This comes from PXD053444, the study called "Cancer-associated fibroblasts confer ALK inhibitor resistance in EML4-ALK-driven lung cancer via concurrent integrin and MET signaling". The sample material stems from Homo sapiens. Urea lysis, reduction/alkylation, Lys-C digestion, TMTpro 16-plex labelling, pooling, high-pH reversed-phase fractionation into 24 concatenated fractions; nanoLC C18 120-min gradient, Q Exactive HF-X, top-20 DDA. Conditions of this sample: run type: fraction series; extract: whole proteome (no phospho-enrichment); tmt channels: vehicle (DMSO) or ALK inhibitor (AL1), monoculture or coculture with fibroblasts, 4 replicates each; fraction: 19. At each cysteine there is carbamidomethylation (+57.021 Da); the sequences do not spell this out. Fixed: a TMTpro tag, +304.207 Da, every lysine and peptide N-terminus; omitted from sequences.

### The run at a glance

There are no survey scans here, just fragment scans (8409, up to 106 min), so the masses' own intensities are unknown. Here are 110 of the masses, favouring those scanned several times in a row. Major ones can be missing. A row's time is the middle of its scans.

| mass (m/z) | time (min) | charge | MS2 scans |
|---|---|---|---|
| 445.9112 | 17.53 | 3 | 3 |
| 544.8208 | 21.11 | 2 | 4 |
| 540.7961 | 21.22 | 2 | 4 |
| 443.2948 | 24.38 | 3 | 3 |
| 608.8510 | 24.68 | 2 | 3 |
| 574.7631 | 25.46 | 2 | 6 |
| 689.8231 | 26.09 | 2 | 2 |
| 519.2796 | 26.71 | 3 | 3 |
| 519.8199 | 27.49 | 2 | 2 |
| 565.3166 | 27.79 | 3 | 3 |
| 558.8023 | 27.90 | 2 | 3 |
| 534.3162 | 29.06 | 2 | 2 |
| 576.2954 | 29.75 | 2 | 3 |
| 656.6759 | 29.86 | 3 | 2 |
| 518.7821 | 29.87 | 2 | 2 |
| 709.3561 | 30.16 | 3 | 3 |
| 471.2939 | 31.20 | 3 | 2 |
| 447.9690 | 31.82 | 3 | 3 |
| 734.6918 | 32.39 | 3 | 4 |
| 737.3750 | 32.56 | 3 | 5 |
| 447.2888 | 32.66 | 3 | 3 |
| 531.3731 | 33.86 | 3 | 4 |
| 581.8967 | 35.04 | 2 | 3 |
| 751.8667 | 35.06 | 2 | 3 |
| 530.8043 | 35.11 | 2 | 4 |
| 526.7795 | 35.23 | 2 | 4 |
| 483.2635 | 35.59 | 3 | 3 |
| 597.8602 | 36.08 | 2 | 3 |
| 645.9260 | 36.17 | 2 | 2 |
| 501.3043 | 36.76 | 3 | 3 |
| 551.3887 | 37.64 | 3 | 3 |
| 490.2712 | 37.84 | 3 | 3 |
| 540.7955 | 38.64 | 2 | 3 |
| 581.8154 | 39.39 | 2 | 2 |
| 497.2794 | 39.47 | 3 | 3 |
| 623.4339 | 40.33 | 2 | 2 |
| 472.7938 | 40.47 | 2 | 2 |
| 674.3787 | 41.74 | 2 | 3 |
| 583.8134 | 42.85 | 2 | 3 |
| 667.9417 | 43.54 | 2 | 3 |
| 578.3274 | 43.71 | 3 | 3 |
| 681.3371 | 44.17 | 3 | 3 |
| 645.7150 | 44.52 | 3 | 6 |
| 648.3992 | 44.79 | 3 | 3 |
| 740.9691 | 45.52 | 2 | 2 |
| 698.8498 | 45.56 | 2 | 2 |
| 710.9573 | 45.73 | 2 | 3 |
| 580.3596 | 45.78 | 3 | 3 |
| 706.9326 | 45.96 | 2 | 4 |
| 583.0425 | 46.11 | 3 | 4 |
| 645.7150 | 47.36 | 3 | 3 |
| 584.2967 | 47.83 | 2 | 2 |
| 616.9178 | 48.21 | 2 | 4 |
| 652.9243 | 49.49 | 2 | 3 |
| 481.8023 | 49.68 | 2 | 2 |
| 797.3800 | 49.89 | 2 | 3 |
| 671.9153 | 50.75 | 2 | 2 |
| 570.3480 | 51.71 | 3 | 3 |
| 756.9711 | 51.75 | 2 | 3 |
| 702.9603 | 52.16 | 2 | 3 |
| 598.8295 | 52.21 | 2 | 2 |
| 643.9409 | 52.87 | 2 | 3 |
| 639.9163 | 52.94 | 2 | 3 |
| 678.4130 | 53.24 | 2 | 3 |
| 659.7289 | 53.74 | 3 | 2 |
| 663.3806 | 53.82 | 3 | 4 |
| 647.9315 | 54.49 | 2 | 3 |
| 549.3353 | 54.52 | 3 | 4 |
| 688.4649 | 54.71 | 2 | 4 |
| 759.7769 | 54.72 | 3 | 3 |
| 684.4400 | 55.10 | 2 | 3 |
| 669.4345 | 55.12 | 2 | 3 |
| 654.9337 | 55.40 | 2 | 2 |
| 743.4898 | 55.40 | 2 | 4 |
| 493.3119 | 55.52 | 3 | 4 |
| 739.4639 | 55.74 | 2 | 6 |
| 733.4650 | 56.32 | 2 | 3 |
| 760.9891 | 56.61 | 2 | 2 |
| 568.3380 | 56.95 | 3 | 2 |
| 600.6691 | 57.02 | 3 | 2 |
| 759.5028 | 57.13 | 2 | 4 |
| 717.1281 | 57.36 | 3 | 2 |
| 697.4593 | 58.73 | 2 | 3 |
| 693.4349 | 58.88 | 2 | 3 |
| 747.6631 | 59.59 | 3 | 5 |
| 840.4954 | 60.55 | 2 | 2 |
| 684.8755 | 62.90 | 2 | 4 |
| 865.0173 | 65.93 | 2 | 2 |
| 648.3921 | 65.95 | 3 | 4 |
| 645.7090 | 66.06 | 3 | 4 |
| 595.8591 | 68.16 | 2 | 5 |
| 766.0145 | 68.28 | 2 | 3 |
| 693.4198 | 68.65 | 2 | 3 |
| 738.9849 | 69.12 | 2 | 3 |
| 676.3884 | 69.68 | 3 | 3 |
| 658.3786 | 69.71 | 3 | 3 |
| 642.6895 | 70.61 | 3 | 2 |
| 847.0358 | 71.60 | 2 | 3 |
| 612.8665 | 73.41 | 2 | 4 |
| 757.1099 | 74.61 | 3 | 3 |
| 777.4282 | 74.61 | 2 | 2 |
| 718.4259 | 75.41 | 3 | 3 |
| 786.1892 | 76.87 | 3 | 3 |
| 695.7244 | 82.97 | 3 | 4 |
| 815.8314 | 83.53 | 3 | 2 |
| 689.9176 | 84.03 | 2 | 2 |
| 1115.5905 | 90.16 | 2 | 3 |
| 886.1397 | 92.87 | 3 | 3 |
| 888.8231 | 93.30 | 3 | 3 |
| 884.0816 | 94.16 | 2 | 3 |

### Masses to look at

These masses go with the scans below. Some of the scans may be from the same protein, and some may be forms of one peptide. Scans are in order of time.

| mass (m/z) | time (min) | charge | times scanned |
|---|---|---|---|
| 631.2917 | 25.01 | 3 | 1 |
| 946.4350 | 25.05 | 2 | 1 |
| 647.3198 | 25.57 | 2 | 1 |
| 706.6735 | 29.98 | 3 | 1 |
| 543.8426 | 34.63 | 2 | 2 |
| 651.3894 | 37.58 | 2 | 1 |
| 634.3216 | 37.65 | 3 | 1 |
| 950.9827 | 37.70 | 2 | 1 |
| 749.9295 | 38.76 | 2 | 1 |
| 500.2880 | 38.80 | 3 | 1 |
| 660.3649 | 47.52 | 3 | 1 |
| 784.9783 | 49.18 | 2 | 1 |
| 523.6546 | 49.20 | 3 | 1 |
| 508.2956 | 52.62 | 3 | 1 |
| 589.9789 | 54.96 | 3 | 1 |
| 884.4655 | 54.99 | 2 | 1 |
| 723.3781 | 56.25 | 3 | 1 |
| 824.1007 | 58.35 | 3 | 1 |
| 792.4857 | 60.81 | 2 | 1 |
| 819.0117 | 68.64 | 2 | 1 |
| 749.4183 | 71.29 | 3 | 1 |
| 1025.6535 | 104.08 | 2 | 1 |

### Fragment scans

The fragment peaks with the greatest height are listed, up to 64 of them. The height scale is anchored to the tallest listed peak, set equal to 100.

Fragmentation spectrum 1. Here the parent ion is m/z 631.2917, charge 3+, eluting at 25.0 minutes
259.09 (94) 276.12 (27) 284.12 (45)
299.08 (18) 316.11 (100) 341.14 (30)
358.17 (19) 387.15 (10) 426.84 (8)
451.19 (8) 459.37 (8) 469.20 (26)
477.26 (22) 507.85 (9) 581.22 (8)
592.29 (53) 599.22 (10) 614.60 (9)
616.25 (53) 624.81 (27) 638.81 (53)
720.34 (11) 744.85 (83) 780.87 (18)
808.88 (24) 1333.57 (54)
Assigned peaks: y2-NH3 at 259.09, y2 at 276.12, int. APD at 284.12, y3-NH3 at 316.11, int. GAPD at 341.14, y4-NH3 at 387.15, int. PDAGQ at 469.20, b2 at 477.26, b3 at 592.29, y6-NH3 at 599.22, y6 at 616.25, b10++ at 638.81, b4 at 720.34, b12++ at 744.85, b14++ at 808.88
Matches: {"GDDQSRQGGAPDAGQE": "good"}

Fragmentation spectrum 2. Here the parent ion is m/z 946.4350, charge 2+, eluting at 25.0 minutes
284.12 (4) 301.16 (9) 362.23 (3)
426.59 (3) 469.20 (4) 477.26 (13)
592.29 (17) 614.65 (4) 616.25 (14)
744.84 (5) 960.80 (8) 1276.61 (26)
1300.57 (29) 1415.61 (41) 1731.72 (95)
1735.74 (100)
The same neutral mass as scan 1, at another charge and at about the same time. Shared peaks include that scan's b2, b3, b12++ and y6.
Assigned peaks: int. APD at 284.12, b1 at 362.23, int. PDAGQ at 469.20, b2 at 477.26, b3 at 592.29, y6 at 616.25, b12++ at 744.84, b10 at 1276.61, y13 at 1300.57, y14 at 1415.61
Matches: {"GDDQSRQGGAPDAGQE": "good"}

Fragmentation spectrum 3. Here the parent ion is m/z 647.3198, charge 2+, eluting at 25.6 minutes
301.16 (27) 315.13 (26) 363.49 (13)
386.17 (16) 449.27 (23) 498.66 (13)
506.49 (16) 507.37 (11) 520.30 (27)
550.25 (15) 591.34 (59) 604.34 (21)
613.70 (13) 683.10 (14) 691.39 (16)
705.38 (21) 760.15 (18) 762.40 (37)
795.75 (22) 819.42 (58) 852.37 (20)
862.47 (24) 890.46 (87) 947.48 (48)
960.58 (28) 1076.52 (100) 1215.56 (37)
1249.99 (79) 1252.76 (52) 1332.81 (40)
Assigned peaks: int. GEQ at 315.13, y4-H2O at 386.17, b2 at 449.27, b3 at 520.30, b4 at 591.34, b6 at 705.38, b7 at 762.40, b8 at 819.42, a9 at 862.47, b9 at 890.46, b10 at 947.48, b11 at 1076.52
Matches: {"GSAAGGGGAGEQA": "firm"}

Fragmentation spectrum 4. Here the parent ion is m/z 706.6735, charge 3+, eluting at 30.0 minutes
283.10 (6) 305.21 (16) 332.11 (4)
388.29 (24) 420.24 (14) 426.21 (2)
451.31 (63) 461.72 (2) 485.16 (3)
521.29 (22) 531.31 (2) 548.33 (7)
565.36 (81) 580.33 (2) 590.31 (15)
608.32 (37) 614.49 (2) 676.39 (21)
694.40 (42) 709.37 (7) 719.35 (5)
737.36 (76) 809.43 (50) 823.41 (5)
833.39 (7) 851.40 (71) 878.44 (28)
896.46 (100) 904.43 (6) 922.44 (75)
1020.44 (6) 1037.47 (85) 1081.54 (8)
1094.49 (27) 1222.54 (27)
Assigned peaks: whole tag at 305.21, int. SDE at 332.11, b1 at 420.24, y1 at 451.31, b2 at 521.29, y2-NH3 at 548.33, y2 at 565.36, a3 at 580.33, b3-H2O at 590.31, b3 at 608.32, y3-H2O at 676.39, y3 at 694.40, a4 at 709.37, b4-H2O at 719.35, b4 at 737.36, y4 at 809.43, a5 at 823.41, b5-H2O at 833.39, b5 at 851.40, y5-H2O at 878.44, y5 at 896.46, b6-H2O at 904.43, b6 at 922.44, b7-NH3 at 1020.44, b7 at 1037.47, y7 at 1081.54, b8 at 1094.49, b9 at 1222.54
Matches: {"DTSENADGQSDENK": "firm"}

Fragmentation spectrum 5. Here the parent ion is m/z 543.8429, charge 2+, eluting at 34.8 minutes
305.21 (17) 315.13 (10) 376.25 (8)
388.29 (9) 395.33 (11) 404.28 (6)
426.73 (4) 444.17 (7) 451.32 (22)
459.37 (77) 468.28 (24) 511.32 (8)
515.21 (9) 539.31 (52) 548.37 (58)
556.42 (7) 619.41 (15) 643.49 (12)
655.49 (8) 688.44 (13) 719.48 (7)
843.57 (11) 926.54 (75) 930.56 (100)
Assigned peaks: no assignments
Matches: none found

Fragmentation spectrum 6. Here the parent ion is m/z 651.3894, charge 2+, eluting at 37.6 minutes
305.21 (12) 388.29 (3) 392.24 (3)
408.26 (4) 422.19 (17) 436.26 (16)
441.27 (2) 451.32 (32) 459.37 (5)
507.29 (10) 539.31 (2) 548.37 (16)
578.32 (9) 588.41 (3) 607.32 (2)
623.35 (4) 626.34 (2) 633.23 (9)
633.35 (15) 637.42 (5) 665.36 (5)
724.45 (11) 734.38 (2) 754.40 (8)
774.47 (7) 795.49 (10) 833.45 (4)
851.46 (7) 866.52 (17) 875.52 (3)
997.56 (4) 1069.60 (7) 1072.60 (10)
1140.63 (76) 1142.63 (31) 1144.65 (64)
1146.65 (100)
Assigned peaks: whole tag at 305.21, a1 at 408.26, y1 at 451.32, b2 at 507.29, b3 at 578.32, y3 at 637.42, b4 at 665.36, y4 at 724.45, b5-H2O at 734.38, y5 at 795.49, b6-H2O at 833.45, b6 at 851.46, y6 at 866.52
Matches: {"MAASSVK": "firm"}

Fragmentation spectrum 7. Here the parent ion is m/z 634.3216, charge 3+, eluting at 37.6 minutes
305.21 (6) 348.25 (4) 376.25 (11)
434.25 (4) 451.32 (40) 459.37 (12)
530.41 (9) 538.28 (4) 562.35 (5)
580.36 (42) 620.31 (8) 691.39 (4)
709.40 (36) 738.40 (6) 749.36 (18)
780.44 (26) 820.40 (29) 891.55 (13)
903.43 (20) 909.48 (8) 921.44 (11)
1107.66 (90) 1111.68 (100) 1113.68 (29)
Assigned peaks: whole tag at 305.21, b1 at 434.25, y1 at 451.32, y2-H2O at 562.35, y2 at 580.36, b3 at 620.31, y3-H2O at 691.39, y3 at 709.40, b4 at 749.36, y4 at 780.44, b5 at 820.40, b6-H2O at 903.43, y5 at 909.48, b6 at 921.44
Matches: {"EGEEATAEAEEK": "good"}

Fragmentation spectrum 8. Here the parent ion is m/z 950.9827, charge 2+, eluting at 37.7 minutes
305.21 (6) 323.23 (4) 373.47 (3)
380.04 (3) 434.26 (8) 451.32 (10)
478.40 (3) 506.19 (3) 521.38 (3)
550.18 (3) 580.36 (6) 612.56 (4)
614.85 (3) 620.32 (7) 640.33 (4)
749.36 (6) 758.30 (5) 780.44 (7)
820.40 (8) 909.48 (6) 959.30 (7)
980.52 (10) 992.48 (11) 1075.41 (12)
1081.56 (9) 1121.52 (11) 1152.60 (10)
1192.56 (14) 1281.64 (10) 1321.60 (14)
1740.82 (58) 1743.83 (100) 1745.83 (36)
Same neutral mass as scan 7, in a different charge state and at about the same time. Shared peaks include that scan's b1, b3, b4, b5, y1, y2, y4 and y5.
Assigned peaks: whole tag at 305.21, b1 at 434.26, y1 at 451.32, y2 at 580.36, b3 at 620.32, b4 at 749.36, y4 at 780.44, b5 at 820.40, y5 at 909.48, y6 at 980.52, b7 at 992.48, y7 at 1081.56, b8 at 1121.52, y8 at 1152.60, b9 at 1192.56, y9 at 1281.64, b10 at 1321.60
Matches: {"EGEEATAEAEEK": "firm"}

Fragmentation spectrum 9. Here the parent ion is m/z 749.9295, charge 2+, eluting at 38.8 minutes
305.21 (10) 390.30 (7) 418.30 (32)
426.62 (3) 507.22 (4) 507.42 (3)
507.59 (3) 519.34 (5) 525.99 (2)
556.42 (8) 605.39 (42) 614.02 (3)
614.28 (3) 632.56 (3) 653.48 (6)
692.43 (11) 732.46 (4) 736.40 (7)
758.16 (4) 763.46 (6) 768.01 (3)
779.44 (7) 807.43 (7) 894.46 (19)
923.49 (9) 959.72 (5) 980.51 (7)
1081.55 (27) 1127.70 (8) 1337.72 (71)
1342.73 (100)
Assigned peaks: whole tag at 305.21, a1 at 390.30, b1 at 418.30, b2 at 519.34, y3 at 605.39, y4 at 692.43, b4 at 736.40, y5 at 763.46, a5 at 779.44, b5 at 807.43, b6 at 894.46, y6 at 923.49, y7 at 980.51, y8 at 1081.55
Matches: {"ITGCASPGK": "firm"}

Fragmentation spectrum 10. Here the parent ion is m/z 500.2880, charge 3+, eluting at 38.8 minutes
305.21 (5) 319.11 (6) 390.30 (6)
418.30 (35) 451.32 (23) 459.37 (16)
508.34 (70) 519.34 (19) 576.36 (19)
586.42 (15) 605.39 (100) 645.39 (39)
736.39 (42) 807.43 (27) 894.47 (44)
The same neutral mass as scan 9, at another charge and at about the same time. Recurring here: scan 9's b1, b2, b4, b5, b6 and y3.
Assigned peaks: whole tag at 305.21, int. TGC at 319.11, a1 at 390.30, b1 at 418.30, y1 at 451.32, y2 at 508.34, b2 at 519.34, b3 at 576.36, y3 at 605.39, b4 at 736.39, b5 at 807.43, b6 at 894.47
Matches: {"ITGCASPGK": "firm"}

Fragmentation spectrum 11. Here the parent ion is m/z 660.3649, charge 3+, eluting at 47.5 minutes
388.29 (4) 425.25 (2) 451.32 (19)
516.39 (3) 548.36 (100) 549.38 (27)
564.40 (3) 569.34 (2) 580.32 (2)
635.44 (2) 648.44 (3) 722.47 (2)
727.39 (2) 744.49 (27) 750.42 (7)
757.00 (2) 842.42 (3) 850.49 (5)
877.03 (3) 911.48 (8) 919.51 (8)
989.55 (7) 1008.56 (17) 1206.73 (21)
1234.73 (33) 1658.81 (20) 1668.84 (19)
Assigned peaks: y1 at 451.32, y2 at 564.40, y7++ at 569.34, b3 at 580.32, y3 at 635.44, y4 at 722.47, b4 at 727.39, b5 at 842.42
Matches: {"STSFDRMQSALK": "good"}

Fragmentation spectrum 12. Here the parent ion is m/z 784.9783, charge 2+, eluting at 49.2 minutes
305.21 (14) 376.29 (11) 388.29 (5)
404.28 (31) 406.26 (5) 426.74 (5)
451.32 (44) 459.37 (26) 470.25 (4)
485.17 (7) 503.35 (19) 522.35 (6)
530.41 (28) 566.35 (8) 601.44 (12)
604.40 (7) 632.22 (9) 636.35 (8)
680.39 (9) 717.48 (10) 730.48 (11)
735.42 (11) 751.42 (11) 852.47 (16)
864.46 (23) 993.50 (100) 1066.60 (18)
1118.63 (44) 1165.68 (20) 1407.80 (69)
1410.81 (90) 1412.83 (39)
Assigned peaks: whole tag at 305.21, a1 at 376.29, b1 at 404.28, y5++ at 426.74, y1 at 451.32, b2 at 503.35, y2 at 566.35, b3 at 604.40, y3 at 680.39, b4 at 717.48, y4 at 751.42, y5 at 852.47, y7 at 1066.60, b8 at 1118.63, y8 at 1165.68
Matches: {"VVTLTANDK": "firm"}

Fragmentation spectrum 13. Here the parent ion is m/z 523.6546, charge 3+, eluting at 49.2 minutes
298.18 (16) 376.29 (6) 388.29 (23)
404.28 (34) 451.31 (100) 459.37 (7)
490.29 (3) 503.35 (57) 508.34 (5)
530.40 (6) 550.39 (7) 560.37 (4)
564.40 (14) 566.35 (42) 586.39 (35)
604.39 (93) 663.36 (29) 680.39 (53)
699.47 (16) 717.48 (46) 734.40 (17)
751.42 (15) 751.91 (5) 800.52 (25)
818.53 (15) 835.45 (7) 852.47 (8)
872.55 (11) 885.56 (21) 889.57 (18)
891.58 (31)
Same neutral mass as scan 12, at another charge and at about the same time. Shared peaks include that scan's b2, b3, b4, y1, y2, y3, y4 and y5.
Assigned peaks: a1 at 376.29, b1 at 404.28, y1 at 451.31, b2 at 503.35, y2 at 566.35, b3-H2O at 586.39, b3 at 604.39, y3-NH3 at 663.36, y3 at 680.39, b4-H2O at 699.47, b4 at 717.48, y4-NH3 at 734.40, y4 at 751.42, b5-H2O at 800.52, b5 at 818.53, y5-NH3 at 835.45, y5 at 852.47, b6 at 889.57
Matches: {"VVTLTANDK": "firm"}

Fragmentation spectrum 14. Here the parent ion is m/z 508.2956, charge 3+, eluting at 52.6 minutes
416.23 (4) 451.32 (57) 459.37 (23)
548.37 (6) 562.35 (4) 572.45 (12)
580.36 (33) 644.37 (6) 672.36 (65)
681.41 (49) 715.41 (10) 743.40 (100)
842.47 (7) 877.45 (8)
Assigned peaks: y1 at 451.32, y2-H2O at 562.35, y2 at 580.36, a3 at 644.37, b3 at 672.36, y3 at 681.41, a4 at 715.41, b4 at 743.40, b5 at 842.47
Matches: {"GYFAVTEK": "firm"}

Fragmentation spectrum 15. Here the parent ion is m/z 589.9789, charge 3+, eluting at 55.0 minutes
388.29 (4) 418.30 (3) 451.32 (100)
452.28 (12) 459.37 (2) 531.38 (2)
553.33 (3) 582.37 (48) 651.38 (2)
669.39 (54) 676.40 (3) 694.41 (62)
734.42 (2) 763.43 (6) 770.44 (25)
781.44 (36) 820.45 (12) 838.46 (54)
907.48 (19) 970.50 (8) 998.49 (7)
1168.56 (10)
Assigned peaks: y1 at 451.32, b1 at 452.28, a2 at 553.33, y3-H2O at 651.38, y3 at 669.39, b3-H2O at 676.40, b3 at 694.41, b4-H2O at 763.43, y4 at 770.44, b4 at 781.44, b5-H2O at 820.45, b5 at 838.46, a6 at 970.50, b6 at 998.49, b8-H2O at 1168.56
Matches: {"FELSGCTSMK": "firm"}

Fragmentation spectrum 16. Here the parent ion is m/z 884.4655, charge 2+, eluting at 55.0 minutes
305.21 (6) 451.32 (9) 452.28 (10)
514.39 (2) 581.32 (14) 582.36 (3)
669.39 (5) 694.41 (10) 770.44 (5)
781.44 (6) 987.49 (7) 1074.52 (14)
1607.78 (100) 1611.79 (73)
The same neutral mass as scan 15, in a different charge state and at about the same time. Recurring here: that scan's b1, b3, b4, y1, y3 and y4.
Assigned peaks: whole tag at 305.21, y1 at 451.32, b1 at 452.28, b2 at 581.32, y2 at 582.36, y3 at 669.39, b3 at 694.41, y4 at 770.44, b4 at 781.44, y6 at 987.49, y7 at 1074.52
Matches: {"FELSGCTSMK": "firm"}

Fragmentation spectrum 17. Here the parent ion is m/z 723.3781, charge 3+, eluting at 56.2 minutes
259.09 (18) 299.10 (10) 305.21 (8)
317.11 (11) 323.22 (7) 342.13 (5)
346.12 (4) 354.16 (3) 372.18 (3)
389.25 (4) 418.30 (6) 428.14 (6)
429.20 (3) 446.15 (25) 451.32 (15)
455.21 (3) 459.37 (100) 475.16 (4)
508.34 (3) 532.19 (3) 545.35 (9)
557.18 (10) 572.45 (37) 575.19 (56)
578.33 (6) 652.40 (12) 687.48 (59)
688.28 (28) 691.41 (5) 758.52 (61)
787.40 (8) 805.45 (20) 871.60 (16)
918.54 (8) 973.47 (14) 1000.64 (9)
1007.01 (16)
Assigned peaks: whole tag at 305.21, y3 at 389.25, b1 at 418.30, y4 at 545.35, b2 at 578.33, b3 at 691.41, y7-NH3 at 787.40, b4 at 805.45, b5 at 918.54, y9-NH3 at 973.47
Matches: {"LCLNICVGESGDRLTR as its M+1 isotope": "good"}

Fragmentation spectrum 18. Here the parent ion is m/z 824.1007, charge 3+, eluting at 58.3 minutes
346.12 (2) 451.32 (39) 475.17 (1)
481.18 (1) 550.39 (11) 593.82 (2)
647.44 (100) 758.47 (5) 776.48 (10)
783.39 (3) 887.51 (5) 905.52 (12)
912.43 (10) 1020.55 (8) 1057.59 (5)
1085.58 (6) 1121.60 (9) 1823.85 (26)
Assigned peaks: int. TDE at 346.12, y1 at 451.32, int. TDEE at 475.17, y2 at 550.39, b7++ at 593.82, y3 at 647.44, y4-H2O at 758.47, y4 at 776.48, b10++ at 783.39, y5-H2O at 887.51, y5 at 905.52, b12++ at 912.43, y6 at 1020.55, a6 at 1057.59, b6 at 1085.58, y7 at 1121.60, b12 at 1823.85
Matches: {"RGFCFITYTDEEPVK": "firm"}

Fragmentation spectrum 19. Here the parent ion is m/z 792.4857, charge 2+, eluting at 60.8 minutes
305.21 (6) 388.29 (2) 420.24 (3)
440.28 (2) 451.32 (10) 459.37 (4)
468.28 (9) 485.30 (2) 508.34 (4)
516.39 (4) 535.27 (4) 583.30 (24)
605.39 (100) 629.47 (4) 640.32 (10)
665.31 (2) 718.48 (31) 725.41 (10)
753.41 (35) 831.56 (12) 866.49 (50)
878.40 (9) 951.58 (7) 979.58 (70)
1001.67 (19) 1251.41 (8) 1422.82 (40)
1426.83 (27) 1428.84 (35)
Assigned peaks: whole tag at 305.21, a1 at 440.28, y1 at 451.32, b1 at 468.28, y2 at 508.34, b2 at 583.30, y3 at 605.39, b3 at 640.32, y4 at 718.48, a4 at 725.41, b4 at 753.41, y5 at 831.56, b5 at 866.49, a6 at 951.58, b6 at 979.58, y7 at 1001.67
Matches: {"YDGIILPGK": "firm"}

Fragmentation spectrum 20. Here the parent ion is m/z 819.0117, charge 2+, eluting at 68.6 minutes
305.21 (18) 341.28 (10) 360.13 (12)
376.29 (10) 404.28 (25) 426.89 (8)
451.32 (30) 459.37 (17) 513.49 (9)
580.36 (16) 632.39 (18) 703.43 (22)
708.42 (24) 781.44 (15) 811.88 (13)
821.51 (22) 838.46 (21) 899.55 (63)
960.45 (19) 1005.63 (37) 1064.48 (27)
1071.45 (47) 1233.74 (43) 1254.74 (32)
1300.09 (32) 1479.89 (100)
Assigned peaks: whole tag at 305.21, a1 at 376.29, b1 at 404.28, y1 at 451.32, y2 at 580.36, b3 at 632.39, b4 at 703.43, y3 at 708.42, y4 at 821.51, y6 at 1005.63, y8 at 1233.74
Matches: {"VLDAIIQEK": "firm"}

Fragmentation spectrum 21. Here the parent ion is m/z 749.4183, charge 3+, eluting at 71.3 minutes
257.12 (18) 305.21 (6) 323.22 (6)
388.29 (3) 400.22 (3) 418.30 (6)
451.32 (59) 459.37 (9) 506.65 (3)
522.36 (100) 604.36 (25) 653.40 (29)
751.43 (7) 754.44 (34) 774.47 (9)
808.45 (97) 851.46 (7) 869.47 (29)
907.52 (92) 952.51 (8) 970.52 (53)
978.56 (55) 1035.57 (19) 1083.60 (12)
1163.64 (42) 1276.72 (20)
Assigned peaks: int. AGQ at 257.12, whole tag at 305.21, int. GQLT at 400.22, b1 at 418.30, y1 at 451.32, y2 at 522.36, b3 at 604.36, y3 at 653.40, b4 at 751.43, y4 at 754.44, b5 at 808.45, y5-H2O at 851.46, y5 at 869.47, b6 at 907.52, y6-H2O at 952.51, y6 at 970.52, b7 at 978.56, b8 at 1035.57, y7 at 1083.60, b9 at 1163.64, b10 at 1276.72
Matches: {"LADFGVAGQLTDTMAK": "firm"}

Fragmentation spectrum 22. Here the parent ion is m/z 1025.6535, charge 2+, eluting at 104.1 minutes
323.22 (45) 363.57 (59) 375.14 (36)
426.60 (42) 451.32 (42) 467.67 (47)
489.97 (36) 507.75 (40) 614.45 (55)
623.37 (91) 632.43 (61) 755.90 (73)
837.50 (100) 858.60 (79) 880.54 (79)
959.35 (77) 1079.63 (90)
Assigned peaks: y1 at 451.32, y3 at 623.37, b3 at 632.43, y5 at 837.50, b5 at 858.60, y7 at 1079.63
Matches: {"TILLLLLETLGDK": "firm"}

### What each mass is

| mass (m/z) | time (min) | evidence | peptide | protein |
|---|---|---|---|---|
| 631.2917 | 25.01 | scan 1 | GDDQSRQGGAPDAGQE | CCT3 |
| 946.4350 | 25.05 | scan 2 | GDDQSRQGGAPDAGQE | CCT3 |
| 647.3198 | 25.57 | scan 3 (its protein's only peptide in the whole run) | GSAAGGGGAGEQA | ACTR5 (rests on one peptide) |
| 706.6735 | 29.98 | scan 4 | DTSENADGQSDENK | MATR3 |
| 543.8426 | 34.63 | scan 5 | no label | - |
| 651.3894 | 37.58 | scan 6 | MAASSVK | MYBBP1A |
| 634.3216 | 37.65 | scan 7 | EGEEATAEAEEK | FLII |
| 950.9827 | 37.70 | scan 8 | EGEEATAEAEEK | FLII |
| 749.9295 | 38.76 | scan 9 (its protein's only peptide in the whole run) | ITGCASPGK | CCT4 (rests on one peptide) |
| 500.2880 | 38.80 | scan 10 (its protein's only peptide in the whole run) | ITGCASPGK | CCT4 (rests on one peptide) |
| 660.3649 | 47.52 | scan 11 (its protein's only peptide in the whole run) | STSFDRMQSALK | UPF1 (rests on one peptide) |
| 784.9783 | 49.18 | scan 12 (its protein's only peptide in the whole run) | VVTLTANDK | TM7SF3 (rests on one peptide) |
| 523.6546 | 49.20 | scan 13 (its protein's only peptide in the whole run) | VVTLTANDK | TM7SF3 (rests on one peptide) |
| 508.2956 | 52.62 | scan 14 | GYFAVTEK | FLII |
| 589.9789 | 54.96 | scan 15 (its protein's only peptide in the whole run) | FELSGCTSMK | CCN2 (rests on one peptide) |
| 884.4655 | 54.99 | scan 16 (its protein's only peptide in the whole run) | FELSGCTSMK | CCN2 (rests on one peptide) |
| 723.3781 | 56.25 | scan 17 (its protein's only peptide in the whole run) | LCLNICVGESGDRLTR as its M+1 isotope | RPL11 (rests on one peptide) |
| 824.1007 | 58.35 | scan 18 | RGFCFITYTDEEPVK | HNRNPDL |
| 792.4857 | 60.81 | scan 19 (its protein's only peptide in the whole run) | YDGIILPGK | RPL11 (rests on one peptide) |
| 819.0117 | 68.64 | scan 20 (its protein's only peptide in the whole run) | VLDAIIQEK | SMC4 (rests on one peptide) |
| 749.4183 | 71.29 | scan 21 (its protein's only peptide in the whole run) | LADFGVAGQLTDTMAK | STK3 (or a close relative) (rests on one peptide) |
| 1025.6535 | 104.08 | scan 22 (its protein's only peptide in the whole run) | TILLLLLETLGDK | CLASP1 (or a close relative) (rests on one peptide) |

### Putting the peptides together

- Scans 7, 8 and 14: 2 peptides of Protein flightless-1 homolog (FLII, Q13045). These scans cover residues 963-974 and 1174-1181 of its 1269 residues.
- Scans 17 and 19: 2 peptides of Large ribosomal subunit protein uL5 (RPL11, P62913). These scans cover residues 20-35 and 170-178 of its 178 residues.